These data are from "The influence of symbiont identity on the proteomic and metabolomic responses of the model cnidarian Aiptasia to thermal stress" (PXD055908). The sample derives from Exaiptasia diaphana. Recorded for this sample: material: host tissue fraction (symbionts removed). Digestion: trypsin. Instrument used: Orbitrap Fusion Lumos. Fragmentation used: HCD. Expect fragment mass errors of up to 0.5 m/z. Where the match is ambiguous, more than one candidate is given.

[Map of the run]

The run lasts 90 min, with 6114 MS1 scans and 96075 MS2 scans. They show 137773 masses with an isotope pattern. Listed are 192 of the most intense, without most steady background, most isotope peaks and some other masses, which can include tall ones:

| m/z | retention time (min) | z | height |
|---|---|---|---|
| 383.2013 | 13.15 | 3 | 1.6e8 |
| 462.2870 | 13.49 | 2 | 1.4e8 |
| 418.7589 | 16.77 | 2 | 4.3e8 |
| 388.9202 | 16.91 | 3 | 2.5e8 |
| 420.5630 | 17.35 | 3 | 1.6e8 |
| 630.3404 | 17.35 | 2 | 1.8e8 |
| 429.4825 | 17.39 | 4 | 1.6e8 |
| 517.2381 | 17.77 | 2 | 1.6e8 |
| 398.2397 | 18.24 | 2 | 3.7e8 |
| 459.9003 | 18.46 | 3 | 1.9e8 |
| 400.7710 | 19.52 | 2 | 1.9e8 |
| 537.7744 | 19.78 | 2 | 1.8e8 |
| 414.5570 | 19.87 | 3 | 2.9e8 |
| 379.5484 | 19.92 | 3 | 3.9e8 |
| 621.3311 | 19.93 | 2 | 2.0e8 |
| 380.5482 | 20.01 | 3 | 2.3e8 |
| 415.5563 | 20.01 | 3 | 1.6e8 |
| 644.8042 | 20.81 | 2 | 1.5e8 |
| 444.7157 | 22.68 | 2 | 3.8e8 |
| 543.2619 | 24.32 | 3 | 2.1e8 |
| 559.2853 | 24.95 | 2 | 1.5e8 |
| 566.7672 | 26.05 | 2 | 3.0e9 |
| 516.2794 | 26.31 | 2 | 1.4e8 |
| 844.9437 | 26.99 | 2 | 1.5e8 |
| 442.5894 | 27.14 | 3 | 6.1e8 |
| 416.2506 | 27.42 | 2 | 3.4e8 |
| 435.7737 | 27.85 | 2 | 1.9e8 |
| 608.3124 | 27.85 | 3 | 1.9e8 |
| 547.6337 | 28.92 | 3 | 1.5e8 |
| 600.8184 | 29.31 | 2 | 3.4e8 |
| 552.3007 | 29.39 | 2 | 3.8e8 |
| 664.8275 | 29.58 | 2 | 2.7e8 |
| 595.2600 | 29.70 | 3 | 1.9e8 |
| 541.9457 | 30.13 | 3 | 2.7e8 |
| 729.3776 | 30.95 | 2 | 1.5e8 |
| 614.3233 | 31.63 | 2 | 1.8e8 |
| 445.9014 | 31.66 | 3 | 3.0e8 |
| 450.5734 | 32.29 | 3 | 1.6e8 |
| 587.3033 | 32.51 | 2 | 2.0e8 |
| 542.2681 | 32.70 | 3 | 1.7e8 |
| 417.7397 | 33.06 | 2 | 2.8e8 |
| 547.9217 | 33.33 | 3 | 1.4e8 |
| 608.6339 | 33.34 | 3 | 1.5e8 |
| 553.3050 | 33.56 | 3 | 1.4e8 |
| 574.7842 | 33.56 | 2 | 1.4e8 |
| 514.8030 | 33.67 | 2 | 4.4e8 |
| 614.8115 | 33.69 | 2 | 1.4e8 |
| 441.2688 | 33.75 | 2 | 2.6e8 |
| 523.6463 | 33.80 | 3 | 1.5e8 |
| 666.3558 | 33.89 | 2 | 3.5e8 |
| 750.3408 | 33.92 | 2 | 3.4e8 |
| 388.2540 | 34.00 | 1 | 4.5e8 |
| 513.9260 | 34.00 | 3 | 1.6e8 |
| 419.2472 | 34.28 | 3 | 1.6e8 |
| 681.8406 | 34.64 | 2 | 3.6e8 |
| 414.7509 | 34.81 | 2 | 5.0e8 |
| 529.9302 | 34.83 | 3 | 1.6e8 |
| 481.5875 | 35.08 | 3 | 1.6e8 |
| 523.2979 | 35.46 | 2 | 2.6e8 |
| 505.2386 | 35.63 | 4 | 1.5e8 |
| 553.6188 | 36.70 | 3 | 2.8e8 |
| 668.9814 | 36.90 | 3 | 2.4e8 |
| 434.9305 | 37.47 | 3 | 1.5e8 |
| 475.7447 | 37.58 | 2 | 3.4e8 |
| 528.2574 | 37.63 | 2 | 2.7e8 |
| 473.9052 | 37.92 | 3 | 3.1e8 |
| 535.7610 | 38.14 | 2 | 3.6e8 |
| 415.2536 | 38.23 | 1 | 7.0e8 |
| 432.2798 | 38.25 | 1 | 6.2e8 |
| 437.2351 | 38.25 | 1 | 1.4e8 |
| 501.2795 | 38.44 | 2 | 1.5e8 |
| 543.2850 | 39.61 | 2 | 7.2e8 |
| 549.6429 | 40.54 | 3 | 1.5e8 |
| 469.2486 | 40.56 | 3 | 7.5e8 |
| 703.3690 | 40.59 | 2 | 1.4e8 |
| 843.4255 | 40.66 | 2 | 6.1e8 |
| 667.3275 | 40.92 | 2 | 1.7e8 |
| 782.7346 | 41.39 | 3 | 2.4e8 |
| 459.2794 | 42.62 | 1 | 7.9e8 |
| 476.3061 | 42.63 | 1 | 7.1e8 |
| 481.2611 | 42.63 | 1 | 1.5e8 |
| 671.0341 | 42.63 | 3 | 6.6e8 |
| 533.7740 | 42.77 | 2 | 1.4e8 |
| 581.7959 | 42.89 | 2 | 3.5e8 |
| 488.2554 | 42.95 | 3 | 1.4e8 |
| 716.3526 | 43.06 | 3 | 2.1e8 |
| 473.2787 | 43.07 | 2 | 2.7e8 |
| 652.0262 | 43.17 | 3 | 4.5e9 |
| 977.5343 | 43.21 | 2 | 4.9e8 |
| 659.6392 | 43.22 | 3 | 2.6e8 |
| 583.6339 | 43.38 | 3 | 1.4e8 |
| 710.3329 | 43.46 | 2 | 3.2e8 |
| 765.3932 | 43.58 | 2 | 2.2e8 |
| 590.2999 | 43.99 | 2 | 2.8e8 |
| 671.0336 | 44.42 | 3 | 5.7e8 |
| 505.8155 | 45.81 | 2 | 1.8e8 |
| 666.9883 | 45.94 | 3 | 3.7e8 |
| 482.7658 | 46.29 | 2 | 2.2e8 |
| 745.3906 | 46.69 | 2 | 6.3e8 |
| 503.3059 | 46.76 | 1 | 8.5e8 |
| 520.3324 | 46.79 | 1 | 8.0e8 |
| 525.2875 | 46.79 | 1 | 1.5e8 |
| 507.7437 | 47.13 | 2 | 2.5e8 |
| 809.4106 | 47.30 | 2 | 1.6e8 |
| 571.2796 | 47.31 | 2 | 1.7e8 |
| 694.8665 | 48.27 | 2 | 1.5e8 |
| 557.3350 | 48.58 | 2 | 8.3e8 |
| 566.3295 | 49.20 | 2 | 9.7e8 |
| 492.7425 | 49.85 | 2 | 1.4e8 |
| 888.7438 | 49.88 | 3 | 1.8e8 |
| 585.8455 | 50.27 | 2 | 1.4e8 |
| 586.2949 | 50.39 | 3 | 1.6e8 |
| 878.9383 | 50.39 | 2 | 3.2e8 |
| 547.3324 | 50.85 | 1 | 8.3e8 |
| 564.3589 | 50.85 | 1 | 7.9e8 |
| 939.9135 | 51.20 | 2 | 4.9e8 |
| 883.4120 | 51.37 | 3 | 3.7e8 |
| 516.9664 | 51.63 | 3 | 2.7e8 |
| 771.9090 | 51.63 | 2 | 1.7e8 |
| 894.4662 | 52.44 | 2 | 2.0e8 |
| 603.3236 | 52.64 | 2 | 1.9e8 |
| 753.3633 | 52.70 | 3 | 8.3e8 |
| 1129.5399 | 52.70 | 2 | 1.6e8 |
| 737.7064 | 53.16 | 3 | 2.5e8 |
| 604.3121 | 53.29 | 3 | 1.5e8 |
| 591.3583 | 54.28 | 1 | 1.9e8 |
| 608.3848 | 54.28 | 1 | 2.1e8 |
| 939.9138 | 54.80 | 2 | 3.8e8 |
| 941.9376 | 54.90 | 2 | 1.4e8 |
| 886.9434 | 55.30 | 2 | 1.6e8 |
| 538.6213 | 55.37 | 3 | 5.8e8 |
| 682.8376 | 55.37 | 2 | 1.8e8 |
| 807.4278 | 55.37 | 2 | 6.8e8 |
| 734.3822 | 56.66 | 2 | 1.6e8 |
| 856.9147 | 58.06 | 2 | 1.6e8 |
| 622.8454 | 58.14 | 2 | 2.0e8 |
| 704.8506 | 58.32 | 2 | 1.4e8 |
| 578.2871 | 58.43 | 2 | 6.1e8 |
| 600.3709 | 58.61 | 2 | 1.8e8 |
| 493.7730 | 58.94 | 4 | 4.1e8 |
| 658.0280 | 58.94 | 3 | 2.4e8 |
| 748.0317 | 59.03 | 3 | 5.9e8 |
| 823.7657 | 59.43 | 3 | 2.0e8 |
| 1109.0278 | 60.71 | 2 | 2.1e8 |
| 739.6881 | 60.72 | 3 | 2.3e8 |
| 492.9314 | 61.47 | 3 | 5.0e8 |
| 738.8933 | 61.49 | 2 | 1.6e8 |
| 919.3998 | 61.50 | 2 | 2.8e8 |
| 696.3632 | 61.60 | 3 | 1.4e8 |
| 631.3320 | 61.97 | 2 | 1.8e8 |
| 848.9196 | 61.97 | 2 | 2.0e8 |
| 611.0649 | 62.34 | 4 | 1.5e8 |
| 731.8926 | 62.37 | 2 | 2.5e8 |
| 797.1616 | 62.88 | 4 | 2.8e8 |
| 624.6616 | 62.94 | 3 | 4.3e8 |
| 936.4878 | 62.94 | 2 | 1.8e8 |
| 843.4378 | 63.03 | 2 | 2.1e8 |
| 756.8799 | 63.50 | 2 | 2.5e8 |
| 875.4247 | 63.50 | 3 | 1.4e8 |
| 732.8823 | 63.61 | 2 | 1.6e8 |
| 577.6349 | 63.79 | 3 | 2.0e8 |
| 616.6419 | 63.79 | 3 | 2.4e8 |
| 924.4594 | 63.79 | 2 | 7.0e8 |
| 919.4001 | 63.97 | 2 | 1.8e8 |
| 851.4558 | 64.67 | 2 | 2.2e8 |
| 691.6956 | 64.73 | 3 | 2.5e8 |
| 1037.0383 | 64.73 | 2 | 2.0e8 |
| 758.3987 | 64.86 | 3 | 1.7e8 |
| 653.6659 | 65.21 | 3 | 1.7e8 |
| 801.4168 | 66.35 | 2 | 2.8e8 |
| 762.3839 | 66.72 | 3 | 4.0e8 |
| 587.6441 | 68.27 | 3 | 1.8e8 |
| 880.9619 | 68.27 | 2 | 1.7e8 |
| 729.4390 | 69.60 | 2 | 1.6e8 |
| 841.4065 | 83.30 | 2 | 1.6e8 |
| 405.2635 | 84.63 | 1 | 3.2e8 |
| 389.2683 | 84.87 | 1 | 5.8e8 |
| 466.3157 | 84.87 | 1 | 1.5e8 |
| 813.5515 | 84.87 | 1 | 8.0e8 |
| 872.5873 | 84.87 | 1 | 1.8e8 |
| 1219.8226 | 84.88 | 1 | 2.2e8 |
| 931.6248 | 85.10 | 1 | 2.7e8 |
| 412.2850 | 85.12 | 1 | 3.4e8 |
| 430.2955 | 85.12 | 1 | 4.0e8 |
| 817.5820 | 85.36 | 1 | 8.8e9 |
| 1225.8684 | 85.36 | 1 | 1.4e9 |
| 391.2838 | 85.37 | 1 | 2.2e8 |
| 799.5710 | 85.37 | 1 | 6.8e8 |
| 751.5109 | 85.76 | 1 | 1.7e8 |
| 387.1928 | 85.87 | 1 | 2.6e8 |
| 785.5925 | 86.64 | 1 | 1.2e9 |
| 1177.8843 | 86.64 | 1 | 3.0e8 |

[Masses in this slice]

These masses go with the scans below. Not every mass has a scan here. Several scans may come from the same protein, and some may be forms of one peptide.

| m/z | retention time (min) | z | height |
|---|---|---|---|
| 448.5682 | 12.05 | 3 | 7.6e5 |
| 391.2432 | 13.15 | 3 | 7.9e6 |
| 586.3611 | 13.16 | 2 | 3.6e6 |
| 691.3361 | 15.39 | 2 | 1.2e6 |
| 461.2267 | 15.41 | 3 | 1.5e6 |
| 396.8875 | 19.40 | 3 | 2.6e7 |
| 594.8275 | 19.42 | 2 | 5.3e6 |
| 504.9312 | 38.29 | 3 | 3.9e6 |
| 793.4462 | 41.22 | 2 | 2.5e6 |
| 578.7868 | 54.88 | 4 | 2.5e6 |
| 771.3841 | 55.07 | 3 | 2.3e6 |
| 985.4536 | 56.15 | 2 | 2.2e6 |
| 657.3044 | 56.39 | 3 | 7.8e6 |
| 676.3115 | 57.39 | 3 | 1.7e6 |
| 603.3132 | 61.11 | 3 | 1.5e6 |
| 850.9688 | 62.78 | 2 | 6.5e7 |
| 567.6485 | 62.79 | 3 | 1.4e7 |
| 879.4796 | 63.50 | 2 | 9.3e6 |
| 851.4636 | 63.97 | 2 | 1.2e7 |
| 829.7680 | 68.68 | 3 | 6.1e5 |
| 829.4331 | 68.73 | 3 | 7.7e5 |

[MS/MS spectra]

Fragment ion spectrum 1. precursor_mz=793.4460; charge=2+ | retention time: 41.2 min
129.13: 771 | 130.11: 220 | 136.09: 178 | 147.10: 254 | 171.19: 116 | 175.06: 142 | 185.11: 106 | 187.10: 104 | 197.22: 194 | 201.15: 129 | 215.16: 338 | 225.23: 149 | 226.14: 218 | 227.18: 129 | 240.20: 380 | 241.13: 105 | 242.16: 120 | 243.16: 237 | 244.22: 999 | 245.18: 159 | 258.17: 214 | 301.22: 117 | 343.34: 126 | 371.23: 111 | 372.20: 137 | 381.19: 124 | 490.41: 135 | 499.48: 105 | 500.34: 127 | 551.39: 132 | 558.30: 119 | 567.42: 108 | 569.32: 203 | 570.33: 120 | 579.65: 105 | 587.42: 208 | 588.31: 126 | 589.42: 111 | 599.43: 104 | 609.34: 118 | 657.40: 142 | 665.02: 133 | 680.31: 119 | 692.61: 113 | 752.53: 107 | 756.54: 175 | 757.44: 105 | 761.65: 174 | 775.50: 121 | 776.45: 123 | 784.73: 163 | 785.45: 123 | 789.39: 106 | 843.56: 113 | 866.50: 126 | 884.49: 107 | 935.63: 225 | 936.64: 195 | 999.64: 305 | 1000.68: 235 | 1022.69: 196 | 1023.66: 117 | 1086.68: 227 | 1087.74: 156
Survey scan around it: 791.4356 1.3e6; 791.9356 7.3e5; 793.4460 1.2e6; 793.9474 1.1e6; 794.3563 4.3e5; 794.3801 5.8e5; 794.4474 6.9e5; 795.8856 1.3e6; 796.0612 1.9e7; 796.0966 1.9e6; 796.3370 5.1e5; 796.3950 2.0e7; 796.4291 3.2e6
Best match: ELEKSPISIM[Oxidation]VVPK (0.99)
From: Calponin-homology (CH) domain-containing protein (A0A913WYH0)
Fragment assignments:
- y1-H2O, 129.13
- y1, 147.10
- a2, 215.16
- b2-H2O, 225.23
- y2-H2O or b2-NH3, 226.14
- b2, 243.16
- y2, 244.22
- y3, 343.34
- b3, 372.20
- b4, 500.34
- b5-H2O, 569.32
- b5, 587.42
- y5, 589.42
- precursor-H2O^2+, 784.73
- y7, 789.39
- b8-H2O, 866.50
- b8, 884.49
- y9, 999.64
- y9 13C, 1000.68
- y10, 1086.68
- y10 13C, 1087.74

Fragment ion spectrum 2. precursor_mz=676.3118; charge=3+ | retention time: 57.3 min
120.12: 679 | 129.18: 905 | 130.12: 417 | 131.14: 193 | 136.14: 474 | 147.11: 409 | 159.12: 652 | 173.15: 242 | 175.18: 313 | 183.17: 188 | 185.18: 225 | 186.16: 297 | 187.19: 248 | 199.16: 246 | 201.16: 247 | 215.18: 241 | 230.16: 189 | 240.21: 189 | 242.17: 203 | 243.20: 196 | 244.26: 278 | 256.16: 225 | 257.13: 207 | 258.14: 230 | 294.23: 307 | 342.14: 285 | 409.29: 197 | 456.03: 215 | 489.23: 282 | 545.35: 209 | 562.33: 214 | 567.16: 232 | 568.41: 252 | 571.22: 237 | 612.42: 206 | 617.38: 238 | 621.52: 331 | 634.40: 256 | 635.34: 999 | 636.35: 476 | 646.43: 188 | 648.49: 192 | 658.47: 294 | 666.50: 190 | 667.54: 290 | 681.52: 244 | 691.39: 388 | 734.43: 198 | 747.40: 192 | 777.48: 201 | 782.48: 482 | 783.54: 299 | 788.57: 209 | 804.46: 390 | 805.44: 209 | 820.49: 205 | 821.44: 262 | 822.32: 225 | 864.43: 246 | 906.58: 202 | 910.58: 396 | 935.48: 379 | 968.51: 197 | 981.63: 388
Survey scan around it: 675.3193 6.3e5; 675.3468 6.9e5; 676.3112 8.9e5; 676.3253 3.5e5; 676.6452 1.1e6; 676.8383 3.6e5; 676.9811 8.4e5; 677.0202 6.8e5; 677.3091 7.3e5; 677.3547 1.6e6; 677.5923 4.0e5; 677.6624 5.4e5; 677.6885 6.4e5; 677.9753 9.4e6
Best match: [Carbamidomethyl]-TC[Carbamidomethyl]DKEIPGTWFPEDFK (0.75)
From: Calponin-homology (CH) domain-containing protein (A0A913WYH0), if the peptide is right
Fragment assignments:
- immonium F, 120.12
- y1-H2O, 129.18
- y1, 147.11
- y2, 294.23
- y3, 409.29
- b4, 562.33
- y10^2+, 612.42
- y5-H2O, 617.38
- y5, 635.34
- y5 13C, 636.35
- b5, 691.39
- y6, 782.48
- y6 13C, 783.54
- b6, 804.46
- b6 13C, 805.44
- y7, 968.51

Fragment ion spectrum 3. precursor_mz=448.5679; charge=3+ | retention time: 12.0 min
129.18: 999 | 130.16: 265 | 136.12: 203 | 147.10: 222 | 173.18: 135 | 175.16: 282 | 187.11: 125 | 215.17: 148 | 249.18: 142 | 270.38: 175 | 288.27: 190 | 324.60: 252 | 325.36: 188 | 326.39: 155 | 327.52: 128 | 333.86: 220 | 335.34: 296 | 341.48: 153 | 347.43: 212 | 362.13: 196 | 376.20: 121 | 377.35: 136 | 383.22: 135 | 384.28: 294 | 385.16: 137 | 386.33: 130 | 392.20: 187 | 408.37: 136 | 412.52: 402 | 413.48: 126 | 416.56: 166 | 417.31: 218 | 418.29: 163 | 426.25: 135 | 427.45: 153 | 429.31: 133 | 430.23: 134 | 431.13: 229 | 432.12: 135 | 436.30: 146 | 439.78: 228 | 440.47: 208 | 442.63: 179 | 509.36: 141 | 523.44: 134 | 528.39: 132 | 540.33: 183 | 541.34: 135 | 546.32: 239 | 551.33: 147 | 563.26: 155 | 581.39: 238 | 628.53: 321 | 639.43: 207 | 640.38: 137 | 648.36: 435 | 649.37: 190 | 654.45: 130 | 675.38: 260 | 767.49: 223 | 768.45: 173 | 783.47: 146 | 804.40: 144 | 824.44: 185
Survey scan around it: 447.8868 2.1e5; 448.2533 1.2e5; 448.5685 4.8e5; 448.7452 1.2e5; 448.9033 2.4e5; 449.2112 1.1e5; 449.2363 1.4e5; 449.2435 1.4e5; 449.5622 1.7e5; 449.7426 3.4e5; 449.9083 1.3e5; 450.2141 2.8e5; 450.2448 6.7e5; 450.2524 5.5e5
Best match: RPSAKEEEELR (0.90)
From: Calponin-homology (CH) domain-containing protein (A0A913WYH0)
Fragment assignments:
- a1, 129.18
- y1, 175.16
- y2, 288.27
- b6^2+ or y8^3+, 335.34
- y3, 417.31
- b5, 540.33
- y4, 546.32
- y5, 675.38
- y6, 804.40

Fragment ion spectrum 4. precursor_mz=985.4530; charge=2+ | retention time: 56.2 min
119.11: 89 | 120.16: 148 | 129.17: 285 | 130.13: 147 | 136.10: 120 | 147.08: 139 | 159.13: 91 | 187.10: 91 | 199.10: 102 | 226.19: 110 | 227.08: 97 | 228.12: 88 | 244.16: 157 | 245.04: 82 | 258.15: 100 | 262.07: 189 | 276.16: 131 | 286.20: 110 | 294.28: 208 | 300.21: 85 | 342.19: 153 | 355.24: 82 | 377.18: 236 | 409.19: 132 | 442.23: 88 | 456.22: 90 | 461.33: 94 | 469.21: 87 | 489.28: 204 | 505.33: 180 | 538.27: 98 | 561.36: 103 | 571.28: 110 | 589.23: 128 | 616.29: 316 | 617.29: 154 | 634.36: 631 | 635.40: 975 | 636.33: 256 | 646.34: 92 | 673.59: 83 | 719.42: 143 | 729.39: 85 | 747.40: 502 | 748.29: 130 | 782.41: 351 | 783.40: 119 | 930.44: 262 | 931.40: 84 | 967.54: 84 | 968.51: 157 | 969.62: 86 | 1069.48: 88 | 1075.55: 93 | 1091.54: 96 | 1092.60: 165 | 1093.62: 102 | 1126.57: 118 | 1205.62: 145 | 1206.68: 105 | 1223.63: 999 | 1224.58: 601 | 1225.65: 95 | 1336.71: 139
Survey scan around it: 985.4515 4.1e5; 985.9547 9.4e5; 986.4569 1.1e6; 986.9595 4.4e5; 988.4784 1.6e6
Best match: TC[Carbamidomethyl]DKEIPGTWFPEDFK (0.99)
From: Calponin-homology (CH) domain-containing protein (A0A913WYH0)
Fragment assignments:
- immonium F, 120.16
- y1-H2O, 129.17
- y1, 147.08
- immonium W, 159.13
- b2-H2O, 244.16
- b2, 262.07
- y2-H2O, 276.16
- y2, 294.28
- b3, 377.18
- y3, 409.19
- b4, 505.33
- y4, 538.27
- b5-H2O, 616.29
- b5, 634.36
- y5, 635.40
- y5 13C, 636.33
- a6, 719.42
- b6-H2O, 729.39
- b6, 747.40
- b6 13C, 748.29
- y6, 782.41
- y6 13C, 783.40
- y7, 968.51
- y7 13C, 969.62
- y8, 1069.48
- y9, 1126.57
- y10-H2O, 1205.62
- y10-H2O 13C, 1206.68
- y10, 1223.63
- y10 13C, 1224.58
- y11, 1336.71

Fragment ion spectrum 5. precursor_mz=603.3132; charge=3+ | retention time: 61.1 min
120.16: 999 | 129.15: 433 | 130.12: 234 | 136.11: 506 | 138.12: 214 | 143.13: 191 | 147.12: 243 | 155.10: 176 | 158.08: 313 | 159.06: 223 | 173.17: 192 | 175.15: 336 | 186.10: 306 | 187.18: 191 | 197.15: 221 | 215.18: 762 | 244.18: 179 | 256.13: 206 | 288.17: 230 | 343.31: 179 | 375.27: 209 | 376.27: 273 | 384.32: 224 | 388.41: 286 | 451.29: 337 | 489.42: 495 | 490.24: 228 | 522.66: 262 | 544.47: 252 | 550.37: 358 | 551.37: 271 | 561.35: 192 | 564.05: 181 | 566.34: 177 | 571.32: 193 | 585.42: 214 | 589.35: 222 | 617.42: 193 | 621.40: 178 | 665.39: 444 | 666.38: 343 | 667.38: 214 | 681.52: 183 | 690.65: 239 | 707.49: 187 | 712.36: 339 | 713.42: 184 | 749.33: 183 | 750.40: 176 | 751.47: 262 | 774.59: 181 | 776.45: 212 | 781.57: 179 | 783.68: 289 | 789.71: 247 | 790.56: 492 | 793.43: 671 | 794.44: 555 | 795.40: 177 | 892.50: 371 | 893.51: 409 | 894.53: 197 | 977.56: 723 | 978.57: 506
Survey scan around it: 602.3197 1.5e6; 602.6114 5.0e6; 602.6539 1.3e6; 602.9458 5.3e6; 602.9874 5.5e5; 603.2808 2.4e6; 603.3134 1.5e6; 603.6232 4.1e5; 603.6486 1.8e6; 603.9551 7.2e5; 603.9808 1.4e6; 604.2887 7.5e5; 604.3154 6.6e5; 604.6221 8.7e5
Best match: EIPGTWFPEDFKTLK (0.80)
From: Calponin-homology (CH) domain-containing protein (A0A913WYH0), if the peptide is right
Fragment assignments:
- immonium F, 120.16
- y1-H2O, 129.15
- y1, 147.12
- a2, 215.18
- y3-H2O, 343.31
- y4 or y8^2+, 489.42
- y6, 751.47
- y13^2+, 783.68
- y8, 977.56
- y8 13C, 978.57

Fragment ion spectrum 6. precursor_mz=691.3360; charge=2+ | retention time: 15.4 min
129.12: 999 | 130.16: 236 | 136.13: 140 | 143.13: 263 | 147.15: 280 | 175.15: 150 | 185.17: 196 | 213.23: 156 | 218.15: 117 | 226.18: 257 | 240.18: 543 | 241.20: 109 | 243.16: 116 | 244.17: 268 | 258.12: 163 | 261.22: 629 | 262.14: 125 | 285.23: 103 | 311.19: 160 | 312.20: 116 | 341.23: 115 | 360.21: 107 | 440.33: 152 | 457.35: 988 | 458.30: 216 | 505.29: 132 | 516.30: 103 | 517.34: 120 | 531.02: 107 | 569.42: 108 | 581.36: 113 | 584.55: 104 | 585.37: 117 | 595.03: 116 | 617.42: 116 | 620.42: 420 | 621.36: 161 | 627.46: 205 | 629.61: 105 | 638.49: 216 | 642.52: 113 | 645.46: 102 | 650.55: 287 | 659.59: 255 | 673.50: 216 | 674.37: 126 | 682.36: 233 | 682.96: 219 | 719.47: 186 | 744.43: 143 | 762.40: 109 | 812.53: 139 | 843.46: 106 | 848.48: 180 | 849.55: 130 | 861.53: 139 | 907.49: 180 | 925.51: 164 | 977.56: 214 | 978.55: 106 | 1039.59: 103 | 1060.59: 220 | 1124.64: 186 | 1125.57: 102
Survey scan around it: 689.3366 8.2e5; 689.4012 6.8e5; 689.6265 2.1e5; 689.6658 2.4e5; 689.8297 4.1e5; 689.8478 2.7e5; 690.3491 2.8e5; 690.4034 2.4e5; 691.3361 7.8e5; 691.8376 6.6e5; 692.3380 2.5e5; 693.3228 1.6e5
Best match: EKM[Oxidation]EEVYPVNK (0.98)
From: Calponin-homology (CH) domain-containing protein (A0A913WYH0)
Fragment assignments:
- y1-H2O, 129.12
- immonium Y, 136.13
- y1, 147.15
- b2-H2O, 240.18
- y2-H2O, 243.16
- y2-NH3, 244.17
- b2, 258.12
- y2, 261.22
- y3, 360.21
- y4-NH3, 440.33
- y4, 457.35
- y4 13C, 458.30
- b4-H2O, 516.30
- b4-NH3, 517.34
- y5, 620.42
- y5 13C, 621.36
- precursor-H2O^2+, 682.36
- y6, 719.47
- b6-H2O, 744.43
- b6, 762.40
- y7, 848.48
- b7-H2O, 907.49
- b7, 925.51
- y8, 977.56
- y8 13C, 978.55
- y9, 1124.64
- y9 13C, 1125.57

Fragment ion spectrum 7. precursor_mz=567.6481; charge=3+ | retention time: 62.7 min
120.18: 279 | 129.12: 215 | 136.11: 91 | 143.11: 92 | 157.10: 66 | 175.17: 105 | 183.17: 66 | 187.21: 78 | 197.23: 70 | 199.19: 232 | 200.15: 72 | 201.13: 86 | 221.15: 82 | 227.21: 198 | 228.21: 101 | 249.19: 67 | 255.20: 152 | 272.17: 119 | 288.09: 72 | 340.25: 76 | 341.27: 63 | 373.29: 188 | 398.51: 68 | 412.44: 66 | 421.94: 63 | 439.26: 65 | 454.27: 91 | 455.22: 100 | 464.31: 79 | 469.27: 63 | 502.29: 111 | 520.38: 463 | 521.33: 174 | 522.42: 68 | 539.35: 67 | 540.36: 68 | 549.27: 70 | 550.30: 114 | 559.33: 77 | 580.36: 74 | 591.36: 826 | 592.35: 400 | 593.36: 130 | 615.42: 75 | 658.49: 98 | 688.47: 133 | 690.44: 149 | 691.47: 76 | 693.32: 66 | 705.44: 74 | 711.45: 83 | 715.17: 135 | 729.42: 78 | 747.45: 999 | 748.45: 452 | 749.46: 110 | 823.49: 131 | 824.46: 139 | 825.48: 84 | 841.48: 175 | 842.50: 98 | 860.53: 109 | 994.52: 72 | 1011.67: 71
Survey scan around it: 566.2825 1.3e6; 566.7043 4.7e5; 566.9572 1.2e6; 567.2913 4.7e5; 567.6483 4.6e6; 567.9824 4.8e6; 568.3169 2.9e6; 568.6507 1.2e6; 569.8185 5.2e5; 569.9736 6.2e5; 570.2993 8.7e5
Best match: LLLNGDNTLGVAFTPR (0.99)
From: Calponin-homology (CH) domain-containing protein (A0A913WYH0)
Fragment assignments:
- immonium F, 120.18
- y1-H2O, 157.10
- y1, 175.17
- y3^2+, 187.21
- a2, 199.19
- b2, 227.21
- y2-NH3, 255.20
- y2, 272.17
- b3, 340.25
- y3, 373.29
- b8-H2O^2+, 412.44
- b4, 454.27
- y4-H2O, 502.29
- y4, 520.38
- y4 13C, 521.33
- y5, 591.36
- y5 13C, 592.35
- y12-H2O^2+, 615.42
- y6, 690.44
- y6 13C, 691.47
- y7, 747.45
- y7 13C, 748.45
- b8-H2O, 823.49
- b8-NH3, 824.46
- b8-NH3 13C, 825.48
- b8, 841.48
- b8 13C, 842.50
- y8, 860.53
- b10-NH3, 994.52
- b10, 1011.67

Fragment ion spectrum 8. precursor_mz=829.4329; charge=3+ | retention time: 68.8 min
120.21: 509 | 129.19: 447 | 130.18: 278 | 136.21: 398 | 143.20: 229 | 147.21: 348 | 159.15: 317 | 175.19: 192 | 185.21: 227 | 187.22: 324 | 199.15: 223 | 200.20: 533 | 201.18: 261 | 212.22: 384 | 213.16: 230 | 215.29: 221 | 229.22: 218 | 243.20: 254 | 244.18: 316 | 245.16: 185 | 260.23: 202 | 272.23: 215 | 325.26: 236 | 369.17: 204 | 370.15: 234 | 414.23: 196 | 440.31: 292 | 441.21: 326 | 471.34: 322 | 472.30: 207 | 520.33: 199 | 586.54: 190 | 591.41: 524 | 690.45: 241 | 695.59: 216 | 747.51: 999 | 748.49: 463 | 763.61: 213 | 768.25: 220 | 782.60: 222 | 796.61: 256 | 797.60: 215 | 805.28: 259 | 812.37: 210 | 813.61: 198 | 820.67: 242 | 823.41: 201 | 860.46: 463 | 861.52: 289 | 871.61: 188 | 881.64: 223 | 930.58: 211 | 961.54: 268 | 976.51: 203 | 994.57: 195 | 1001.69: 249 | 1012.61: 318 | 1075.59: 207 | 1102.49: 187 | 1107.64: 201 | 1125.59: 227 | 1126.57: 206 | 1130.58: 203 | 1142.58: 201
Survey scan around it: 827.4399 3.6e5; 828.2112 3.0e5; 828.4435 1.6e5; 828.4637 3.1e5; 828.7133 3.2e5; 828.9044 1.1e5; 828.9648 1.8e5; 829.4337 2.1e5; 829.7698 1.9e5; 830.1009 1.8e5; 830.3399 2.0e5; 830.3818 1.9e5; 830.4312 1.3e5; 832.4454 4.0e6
Relative to scan 7, the neutral mass is about 785.35 Da heavier. Shared peaks include scan 7's y1, y2, y3^2+, y4, y5, y6, y7 and y8. Shifted by that mass: that scan's b2 to 1012.61 (b8 here), b3 to 1125.59 (b9 here).
Best match: EEEELRLLLNGDNTLGVAFTPR (0.99)
From: Calponin-homology (CH) domain-containing protein (A0A913WYH0)
Fragment assignments:
- immonium F, 120.21
- y1, 175.19
- y3^2+, 187.22
- y2, 272.23
- b3-H2O, 370.15
- y4, 520.33
- y5, 591.41
- y6, 690.45
- y7, 747.51
- y7 13C, 748.49
- b13^2+, 763.61
- y8, 860.46
- y8 13C, 861.52
- y9, 961.54
- b8-H2O, 994.57
- b8, 1012.61
- y10, 1075.59
- b9-H2O, 1107.64
- b9, 1125.59

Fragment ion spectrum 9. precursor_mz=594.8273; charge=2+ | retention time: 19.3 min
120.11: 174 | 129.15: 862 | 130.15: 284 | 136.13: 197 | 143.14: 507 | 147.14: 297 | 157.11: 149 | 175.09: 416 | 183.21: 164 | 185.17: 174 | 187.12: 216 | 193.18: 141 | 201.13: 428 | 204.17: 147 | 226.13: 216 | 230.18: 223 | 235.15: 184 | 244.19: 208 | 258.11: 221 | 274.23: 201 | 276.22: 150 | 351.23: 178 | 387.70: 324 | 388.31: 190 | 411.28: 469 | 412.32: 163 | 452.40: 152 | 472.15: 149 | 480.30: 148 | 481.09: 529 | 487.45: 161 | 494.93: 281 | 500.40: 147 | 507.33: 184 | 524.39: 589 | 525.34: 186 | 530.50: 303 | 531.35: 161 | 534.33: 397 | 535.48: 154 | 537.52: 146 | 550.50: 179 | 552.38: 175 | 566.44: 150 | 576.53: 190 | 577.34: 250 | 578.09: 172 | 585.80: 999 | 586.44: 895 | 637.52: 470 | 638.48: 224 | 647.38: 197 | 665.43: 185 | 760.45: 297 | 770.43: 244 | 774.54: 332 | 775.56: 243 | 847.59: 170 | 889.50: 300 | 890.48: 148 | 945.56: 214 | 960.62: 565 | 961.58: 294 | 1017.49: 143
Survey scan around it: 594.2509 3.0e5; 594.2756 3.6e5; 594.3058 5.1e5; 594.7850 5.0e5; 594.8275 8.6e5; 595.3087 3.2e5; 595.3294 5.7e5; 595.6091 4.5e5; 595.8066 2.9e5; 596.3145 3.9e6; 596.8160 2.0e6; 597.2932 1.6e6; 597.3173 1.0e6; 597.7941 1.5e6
Best match: EVGEHLIHVR (0.99)
From: Calponin-homology (CH) domain-containing protein (A0A913WYH0)
Fragment assignments:
- y1-H2O, 157.11
- y1, 175.09
- a2, 201.13
- a3, 258.11
- y2, 274.23
- y6^2+, 387.70
- y3, 411.28
- y3 13C, 412.32
- y7^2+, 452.40
- y8^2+, 481.09
- y4-NH3, 507.33
- y4, 524.39
- y4 13C, 525.34
- y9^2+, 530.50
- b5-H2O, 534.33
- b5-H2O 13C, 535.48
- b5, 552.38
- precursor-H2O^2+, 585.80
- y5, 637.52
- y5 13C, 638.48
- b6-H2O, 647.38
- b6, 665.43
- b7-H2O, 760.45
- y6, 774.54
- y8, 960.62
- y8 13C, 961.58

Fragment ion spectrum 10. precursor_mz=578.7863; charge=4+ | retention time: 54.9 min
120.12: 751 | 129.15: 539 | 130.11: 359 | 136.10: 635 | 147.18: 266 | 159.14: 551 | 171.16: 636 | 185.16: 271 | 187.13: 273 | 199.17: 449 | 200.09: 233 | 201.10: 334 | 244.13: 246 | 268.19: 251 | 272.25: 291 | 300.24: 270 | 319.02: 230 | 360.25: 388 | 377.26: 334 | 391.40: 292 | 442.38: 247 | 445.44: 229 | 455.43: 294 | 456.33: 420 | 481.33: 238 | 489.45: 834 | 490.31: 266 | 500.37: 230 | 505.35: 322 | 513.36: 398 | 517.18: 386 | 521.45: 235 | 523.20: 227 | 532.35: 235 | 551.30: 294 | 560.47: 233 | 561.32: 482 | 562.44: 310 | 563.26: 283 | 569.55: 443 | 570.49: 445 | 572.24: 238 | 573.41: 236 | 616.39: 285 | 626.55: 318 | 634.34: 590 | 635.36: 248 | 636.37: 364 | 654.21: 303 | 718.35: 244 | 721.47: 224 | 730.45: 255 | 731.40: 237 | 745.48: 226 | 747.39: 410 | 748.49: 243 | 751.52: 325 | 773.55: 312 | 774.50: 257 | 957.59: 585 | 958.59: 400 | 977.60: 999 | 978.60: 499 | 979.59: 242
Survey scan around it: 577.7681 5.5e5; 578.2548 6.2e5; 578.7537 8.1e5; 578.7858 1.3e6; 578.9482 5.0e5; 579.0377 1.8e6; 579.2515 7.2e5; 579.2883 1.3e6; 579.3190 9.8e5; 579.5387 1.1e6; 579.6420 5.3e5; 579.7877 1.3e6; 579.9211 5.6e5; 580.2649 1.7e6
Compared with scan 4, this peptide measures about 342.22 Da heavier. The peaks in common include scan 4's b3, b4, b5, b6 and y1. Shifted by that mass: scan 4's y2 to 636.37 (y5 here), y3 to 751.52 (y6 here), y5 to 977.60 (y8 here).
Best match: TC[Carbamidomethyl]DKEIPGTWFPEDFKTLK (0.99)
From: Calponin-homology (CH) domain-containing protein (A0A913WYH0)
Fragment assignments:
- immonium F, 120.12
- y1-H2O, 129.15
- y1, 147.18
- immonium W, 159.14
- b2-H2O, 244.13
- y5^2+, 319.02
- b3, 377.26
- y4, 489.45
- y4 13C, 490.31
- b4, 505.35
- y14^3+, 560.47
- b5-H2O, 616.39
- b5, 634.34
- b5 13C, 635.36
- y5, 636.37
- b6-NH3, 730.45
- b6, 747.39
- b6 13C, 748.49
- y6, 751.52
- y8, 977.60
- y8 13C, 978.60

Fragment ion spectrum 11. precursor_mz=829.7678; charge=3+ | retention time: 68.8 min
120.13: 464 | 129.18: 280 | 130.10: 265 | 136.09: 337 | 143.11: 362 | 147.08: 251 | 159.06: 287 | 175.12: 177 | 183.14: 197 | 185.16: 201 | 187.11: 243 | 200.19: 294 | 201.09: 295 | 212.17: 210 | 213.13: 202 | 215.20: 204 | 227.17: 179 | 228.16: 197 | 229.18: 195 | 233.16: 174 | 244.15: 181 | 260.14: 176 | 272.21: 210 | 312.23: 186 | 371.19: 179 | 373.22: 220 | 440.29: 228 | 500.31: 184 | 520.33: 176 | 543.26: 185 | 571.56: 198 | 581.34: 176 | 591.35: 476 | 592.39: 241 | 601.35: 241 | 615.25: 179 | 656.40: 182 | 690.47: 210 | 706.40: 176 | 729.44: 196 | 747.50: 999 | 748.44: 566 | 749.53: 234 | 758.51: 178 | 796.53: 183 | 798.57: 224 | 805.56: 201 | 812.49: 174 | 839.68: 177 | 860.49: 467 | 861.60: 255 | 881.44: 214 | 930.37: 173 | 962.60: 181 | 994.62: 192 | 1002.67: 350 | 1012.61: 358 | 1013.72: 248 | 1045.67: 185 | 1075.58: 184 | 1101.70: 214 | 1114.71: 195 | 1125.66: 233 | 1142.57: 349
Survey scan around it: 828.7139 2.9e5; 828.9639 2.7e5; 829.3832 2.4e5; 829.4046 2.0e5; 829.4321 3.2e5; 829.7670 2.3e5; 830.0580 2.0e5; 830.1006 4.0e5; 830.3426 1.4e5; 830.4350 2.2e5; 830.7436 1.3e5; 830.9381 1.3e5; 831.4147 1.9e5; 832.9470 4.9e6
Best match: EEEELRLLLNGDNTLGVAFTPR isolated at M+1 (0.99)
From: Calponin-homology (CH) domain-containing protein (A0A913WYH0)
Fragment assignments:
- immonium F, 120.13
- y1, 175.12
- y3^2+, 187.11
- y2, 272.21
- y3, 373.22
- y4, 520.33
- y5, 591.35
- y5 13C, 592.39
- y6, 690.47
- b12^2+, 706.40
- y7, 747.50
- y7 13C, 748.44
- y8, 860.49
- y8 13C, 861.60
- b7-H2O, 881.44
- b8-H2O, 994.62
- b8, 1012.61
- b8 13C, 1013.72
- y10, 1075.58
- y20^2+, 1114.71
- b9, 1125.66

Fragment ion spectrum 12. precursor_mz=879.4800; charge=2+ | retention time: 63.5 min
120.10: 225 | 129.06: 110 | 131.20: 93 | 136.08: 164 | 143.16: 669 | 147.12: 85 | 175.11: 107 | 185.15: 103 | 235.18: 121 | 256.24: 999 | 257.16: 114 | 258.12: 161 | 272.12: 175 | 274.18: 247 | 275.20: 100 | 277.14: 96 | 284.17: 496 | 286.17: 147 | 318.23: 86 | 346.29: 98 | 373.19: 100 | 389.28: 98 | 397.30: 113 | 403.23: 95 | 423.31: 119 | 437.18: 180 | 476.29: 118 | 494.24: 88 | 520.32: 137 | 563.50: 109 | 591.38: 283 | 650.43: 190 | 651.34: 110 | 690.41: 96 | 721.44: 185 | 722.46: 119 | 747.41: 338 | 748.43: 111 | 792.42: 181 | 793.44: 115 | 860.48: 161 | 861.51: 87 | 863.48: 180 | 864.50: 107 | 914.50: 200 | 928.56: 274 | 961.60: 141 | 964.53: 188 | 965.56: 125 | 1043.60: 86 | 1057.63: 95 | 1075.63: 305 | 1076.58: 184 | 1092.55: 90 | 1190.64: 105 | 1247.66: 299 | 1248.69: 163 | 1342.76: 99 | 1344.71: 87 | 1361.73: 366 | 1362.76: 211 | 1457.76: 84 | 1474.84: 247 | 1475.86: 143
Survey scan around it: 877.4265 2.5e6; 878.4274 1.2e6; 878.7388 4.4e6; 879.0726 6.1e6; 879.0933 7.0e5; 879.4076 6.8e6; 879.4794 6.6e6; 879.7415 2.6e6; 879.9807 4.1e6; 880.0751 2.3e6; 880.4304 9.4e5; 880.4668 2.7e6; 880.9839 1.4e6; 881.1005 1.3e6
Compared with scan 7, this peptide measures about 57.02 Da heavier. Shared peaks include that scan's y1, y2, y3, y4, y5, y6, y7 and y8. Shifted by that mass: that scan's b2 to 284.17, b3 to 397.30.
Best match: [Carbamidomethyl]-LLLNGDNTLGVAFTPR (0.65)
From: Calponin-homology (CH) domain-containing protein (A0A913WYH0), if the peptide is right
Fragment assignments:
- immonium F, 120.10
- a1, 143.16
- y1, 175.11
- a2, 256.24
- y2, 272.12
- b2, 284.17
- y3, 373.19
- b3, 397.30
- b4-NH3, 494.24
- y4, 520.32
- y5, 591.38
- y6, 690.41
- y7, 747.41
- y7 13C, 748.43
- y8, 860.48
- y8 13C, 861.51
- y9, 961.60
- y10-H2O, 1057.63
- y10, 1075.63
- y10 13C, 1076.58
- y11, 1190.64
- y12, 1247.66
- y12 13C, 1248.69
- y13-NH3, 1344.71
- y13, 1361.73
- y13 13C, 1362.76
- y14-NH3, 1457.76
- y14, 1474.84
- y14 13C, 1475.86

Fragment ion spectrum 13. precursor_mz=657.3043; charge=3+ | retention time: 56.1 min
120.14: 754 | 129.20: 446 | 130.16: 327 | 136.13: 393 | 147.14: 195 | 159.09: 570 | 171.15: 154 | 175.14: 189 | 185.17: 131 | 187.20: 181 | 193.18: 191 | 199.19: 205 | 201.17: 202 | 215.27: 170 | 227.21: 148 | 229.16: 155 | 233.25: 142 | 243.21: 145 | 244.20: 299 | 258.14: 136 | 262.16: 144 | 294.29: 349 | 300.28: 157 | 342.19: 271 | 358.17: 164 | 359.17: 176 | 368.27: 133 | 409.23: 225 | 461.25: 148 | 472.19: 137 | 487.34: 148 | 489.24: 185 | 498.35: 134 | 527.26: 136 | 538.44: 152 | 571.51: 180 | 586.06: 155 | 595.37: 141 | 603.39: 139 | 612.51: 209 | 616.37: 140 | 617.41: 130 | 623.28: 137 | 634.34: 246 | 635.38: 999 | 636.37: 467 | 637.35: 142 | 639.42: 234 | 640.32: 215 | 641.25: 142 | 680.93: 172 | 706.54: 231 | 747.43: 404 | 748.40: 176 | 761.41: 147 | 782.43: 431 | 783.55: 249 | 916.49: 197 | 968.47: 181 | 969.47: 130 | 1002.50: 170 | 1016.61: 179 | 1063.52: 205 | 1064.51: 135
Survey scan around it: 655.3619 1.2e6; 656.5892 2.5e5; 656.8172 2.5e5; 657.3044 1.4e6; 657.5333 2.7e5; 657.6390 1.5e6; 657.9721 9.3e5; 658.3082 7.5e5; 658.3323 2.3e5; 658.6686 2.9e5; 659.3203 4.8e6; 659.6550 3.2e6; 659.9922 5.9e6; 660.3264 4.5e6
Same neutral mass as scan 4, at another charge and at about the same time. Shared peaks include scan 4's b6, y1, y2, y3, y4, y5, y6 and y7.
Best match: TC[Carbamidomethyl]DKEIPGTWFPEDFK (0.99)
From: Calponin-homology (CH) domain-containing protein (A0A913WYH0)
Fragment assignments:
- immonium F, 120.14
- y1-H2O, 129.20
- y1, 147.14
- immonium W, 159.09
- b2, 262.16
- y2, 294.29
- b3-H2O, 359.17
- y3, 409.23
- y4, 538.44
- y10^2+, 612.51
- b5, 634.34
- y5, 635.38
- y5 13C, 636.37
- b6, 747.43
- b6 13C, 748.40
- y6, 782.43
- y6 13C, 783.55
- y7, 968.47
- y7 13C, 969.47
- b9, 1002.50

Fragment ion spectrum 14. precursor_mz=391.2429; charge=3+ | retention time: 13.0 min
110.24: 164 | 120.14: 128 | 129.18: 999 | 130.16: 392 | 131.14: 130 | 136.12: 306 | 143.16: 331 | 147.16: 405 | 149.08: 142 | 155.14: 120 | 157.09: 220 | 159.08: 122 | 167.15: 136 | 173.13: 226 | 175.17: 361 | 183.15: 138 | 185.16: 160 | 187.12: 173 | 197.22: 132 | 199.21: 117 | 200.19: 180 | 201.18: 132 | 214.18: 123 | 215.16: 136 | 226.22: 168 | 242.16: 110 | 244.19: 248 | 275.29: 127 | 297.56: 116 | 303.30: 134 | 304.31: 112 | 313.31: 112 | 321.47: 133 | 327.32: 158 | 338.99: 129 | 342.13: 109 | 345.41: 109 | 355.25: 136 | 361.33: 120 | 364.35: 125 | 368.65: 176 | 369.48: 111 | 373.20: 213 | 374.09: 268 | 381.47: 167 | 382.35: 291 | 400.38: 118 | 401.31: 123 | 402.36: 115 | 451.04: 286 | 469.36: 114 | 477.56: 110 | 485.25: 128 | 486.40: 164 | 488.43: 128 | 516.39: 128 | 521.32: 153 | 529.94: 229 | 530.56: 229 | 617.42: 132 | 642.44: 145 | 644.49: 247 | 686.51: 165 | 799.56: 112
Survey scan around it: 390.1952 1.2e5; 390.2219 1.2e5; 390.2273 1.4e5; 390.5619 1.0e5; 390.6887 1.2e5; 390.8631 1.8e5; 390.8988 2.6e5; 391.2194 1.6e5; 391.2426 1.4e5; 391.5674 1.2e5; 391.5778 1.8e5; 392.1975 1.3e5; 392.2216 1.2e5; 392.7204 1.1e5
Best match: LSATLKRPSAK (0.99)
From: Calponin-homology (CH) domain-containing protein (A0A913WYH0)
Fragment assignments:
- y1-H2O, 129.18
- y1, 147.16
- a2, 173.13
- b2-H2O, 183.15
- y2-H2O, 200.19
- b4-H2O, 355.25
- b4, 373.20
- y7^2+, 400.38
- y8^2+, 451.04
- b5 or y9^2+, 486.40
- y10^2+, 529.94
- y6, 686.51
- y7, 799.56

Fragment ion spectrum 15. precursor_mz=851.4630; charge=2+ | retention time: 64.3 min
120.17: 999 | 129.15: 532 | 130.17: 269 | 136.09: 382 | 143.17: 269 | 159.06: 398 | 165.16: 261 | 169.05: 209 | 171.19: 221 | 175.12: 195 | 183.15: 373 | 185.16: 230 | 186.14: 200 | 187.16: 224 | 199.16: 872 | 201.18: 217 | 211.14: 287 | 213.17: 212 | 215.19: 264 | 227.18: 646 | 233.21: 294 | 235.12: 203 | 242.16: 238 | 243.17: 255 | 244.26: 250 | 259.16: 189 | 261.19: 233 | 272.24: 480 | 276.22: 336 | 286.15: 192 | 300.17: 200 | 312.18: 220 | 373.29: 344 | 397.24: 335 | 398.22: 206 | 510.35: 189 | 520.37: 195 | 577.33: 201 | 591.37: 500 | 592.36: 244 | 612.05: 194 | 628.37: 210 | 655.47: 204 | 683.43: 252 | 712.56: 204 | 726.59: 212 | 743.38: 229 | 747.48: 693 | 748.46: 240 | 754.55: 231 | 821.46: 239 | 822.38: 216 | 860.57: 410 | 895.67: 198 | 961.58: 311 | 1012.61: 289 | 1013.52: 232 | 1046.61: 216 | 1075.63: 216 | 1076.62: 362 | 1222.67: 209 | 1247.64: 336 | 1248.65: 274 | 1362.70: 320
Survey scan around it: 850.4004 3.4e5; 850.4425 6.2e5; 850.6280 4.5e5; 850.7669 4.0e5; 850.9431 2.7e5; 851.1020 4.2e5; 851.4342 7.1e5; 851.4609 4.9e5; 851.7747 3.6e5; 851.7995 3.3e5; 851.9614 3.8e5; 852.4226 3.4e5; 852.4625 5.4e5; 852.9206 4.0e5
Against scan 7, the neutral mass is about 0.99 Da heavier. Recurring here: that scan's b2, y1, y2, y3, y4, y5, y7 and y8.
Best match: LLLN[Deamidated]GDNTLGVAFTPR (0.80); alternatively LLLNGDN[Deamidated]TLGVAFTPR (0.20)
The peaks do not settle the modification site.
From: Calponin-homology (CH) domain-containing protein (A0A913WYH0)
Fragment assignments, assuming the first:
- immonium F, 120.17
- y1, 175.12
- a2, 199.16
- b2, 227.18
- y2, 272.24
- a3, 312.18
- y3, 373.29
- y4, 520.37
- y5, 591.37
- y5 13C, 592.36
- y7, 747.48
- y7 13C, 748.46
- y8, 860.57
- y9, 961.58
- b10, 1012.61
- b10 13C, 1013.52
- y10, 1075.63
- y12, 1247.64
- y12 13C, 1248.65
- y13, 1362.70

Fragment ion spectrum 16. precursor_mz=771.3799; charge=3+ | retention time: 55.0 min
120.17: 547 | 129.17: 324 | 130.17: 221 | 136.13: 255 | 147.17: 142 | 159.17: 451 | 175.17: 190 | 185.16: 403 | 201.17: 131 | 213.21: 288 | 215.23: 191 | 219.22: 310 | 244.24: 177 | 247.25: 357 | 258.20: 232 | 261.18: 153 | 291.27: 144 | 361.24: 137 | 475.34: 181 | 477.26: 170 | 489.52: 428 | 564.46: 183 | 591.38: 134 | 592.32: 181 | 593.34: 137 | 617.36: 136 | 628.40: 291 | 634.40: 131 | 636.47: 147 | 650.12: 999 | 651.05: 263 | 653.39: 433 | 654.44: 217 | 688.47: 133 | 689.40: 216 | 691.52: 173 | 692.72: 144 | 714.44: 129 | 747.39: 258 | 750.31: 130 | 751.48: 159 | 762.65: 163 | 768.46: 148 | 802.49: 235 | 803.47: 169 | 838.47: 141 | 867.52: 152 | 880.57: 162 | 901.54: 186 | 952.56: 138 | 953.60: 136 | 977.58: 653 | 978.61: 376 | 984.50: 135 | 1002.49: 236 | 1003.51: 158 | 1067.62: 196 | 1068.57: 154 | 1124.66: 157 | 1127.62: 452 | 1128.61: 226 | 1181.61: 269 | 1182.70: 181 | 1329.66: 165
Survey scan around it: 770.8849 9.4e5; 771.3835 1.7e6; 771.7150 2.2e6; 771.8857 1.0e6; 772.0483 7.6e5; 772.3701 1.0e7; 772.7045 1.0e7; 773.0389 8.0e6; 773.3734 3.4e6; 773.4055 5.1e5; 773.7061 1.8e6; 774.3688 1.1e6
The same neutral mass as scan 10, in a different charge state and at about the same time. Shared peaks include that scan's b5, b6, y1, y4, y5, y6 and y8.
Best match: TC[Carbamidomethyl]DKEIPGTWFPEDFKTLK (0.99)
From: Calponin-homology (CH) domain-containing protein (A0A913WYH0)
Fragment assignments:
- immonium F, 120.17
- y1-H2O, 129.17
- y1, 147.17
- immonium W, 159.17
- y3, 361.24
- a4, 477.26
- y4, 489.52
- b5-NH3, 617.36
- b5, 634.40
- y5, 636.47
- b6, 747.39
- y6, 751.48
- y7, 880.57
- b8, 901.54
- y8, 977.58
- y8 13C, 978.61
- b9-H2O, 984.50
- b9, 1002.49
- b9 13C, 1003.51
- y9, 1124.66

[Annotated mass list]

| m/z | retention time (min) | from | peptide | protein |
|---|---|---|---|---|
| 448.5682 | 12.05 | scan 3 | RPSAKEEEELR | Calponin-homology (CH) domain-containing protein (A0A913WYH0) |
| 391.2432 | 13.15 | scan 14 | LSATLKRPSAK | Calponin-homology (CH) domain-containing protein (A0A913WYH0) |
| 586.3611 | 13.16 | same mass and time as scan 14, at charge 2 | LSATLKRPSAK | Calponin-homology (CH) domain-containing protein (A0A913WYH0) |
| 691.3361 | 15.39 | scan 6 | EKM[Oxidation]EEVYPVNK | Calponin-homology (CH) domain-containing protein (A0A913WYH0) |
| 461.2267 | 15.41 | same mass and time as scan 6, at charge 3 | EKM[Oxidation]EEVYPVNK | Calponin-homology (CH) domain-containing protein (A0A913WYH0) |
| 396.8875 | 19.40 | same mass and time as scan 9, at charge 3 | EVGEHLIHVR | Calponin-homology (CH) domain-containing protein (A0A913WYH0) |
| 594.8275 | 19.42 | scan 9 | EVGEHLIHVR | Calponin-homology (CH) domain-containing protein (A0A913WYH0) |
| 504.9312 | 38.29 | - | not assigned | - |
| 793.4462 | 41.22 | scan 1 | ELEKSPISIM[Oxidation]VVPK | Calponin-homology (CH) domain-containing protein (A0A913WYH0) |
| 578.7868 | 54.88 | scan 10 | TC[Carbamidomethyl]DKEIPGTWFPEDFKTLK | Calponin-homology (CH) domain-containing protein (A0A913WYH0) |
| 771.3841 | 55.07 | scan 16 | TC[Carbamidomethyl]DKEIPGTWFPEDFKTLK | Calponin-homology (CH) domain-containing protein (A0A913WYH0) |
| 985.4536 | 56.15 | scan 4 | TC[Carbamidomethyl]DKEIPGTWFPEDFK | Calponin-homology (CH) domain-containing protein (A0A913WYH0) |
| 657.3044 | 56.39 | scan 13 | TC[Carbamidomethyl]DKEIPGTWFPEDFK | Calponin-homology (CH) domain-containing protein (A0A913WYH0) |
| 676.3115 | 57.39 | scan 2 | [Carbamidomethyl]-TC[Carbamidomethyl]DKEIPGTWFPEDFK (uncertain) | Calponin-homology (CH) domain-containing protein (A0A913WYH0), if the peptide is right |
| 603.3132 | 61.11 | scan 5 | EIPGTWFPEDFKTLK (uncertain) | Calponin-homology (CH) domain-containing protein (A0A913WYH0), if the peptide is right |
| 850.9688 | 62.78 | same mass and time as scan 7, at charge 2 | LLLNGDNTLGVAFTPR | Calponin-homology (CH) domain-containing protein (A0A913WYH0) |
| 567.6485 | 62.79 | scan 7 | LLLNGDNTLGVAFTPR | Calponin-homology (CH) domain-containing protein (A0A913WYH0) |
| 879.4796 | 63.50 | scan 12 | [Carbamidomethyl]-LLLNGDNTLGVAFTPR (uncertain) | Calponin-homology (CH) domain-containing protein (A0A913WYH0), if the peptide is right |
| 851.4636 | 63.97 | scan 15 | LLLN[Deamidated]GDNTLGVAFTPR (site uncertain) | Calponin-homology (CH) domain-containing protein (A0A913WYH0) |
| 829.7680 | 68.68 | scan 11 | EEEELRLLLNGDNTLGVAFTPR isolated at M+1 | Calponin-homology (CH) domain-containing protein (A0A913WYH0) |
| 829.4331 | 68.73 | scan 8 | EEEELRLLLNGDNTLGVAFTPR | Calponin-homology (CH) domain-containing protein (A0A913WYH0) |

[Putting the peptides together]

- Scans 1, 3, 4, 6, 7, 8, 9, 10, 11, 13, 14, 15 and 16: 9 peptides of Calponin-homology (CH) domain-containing protein (A0A913WYH0). These scans cover residues 2316-2358 and 2363-2406 of its 3233 residues. Scans 2, 5 and 12 may belong here too.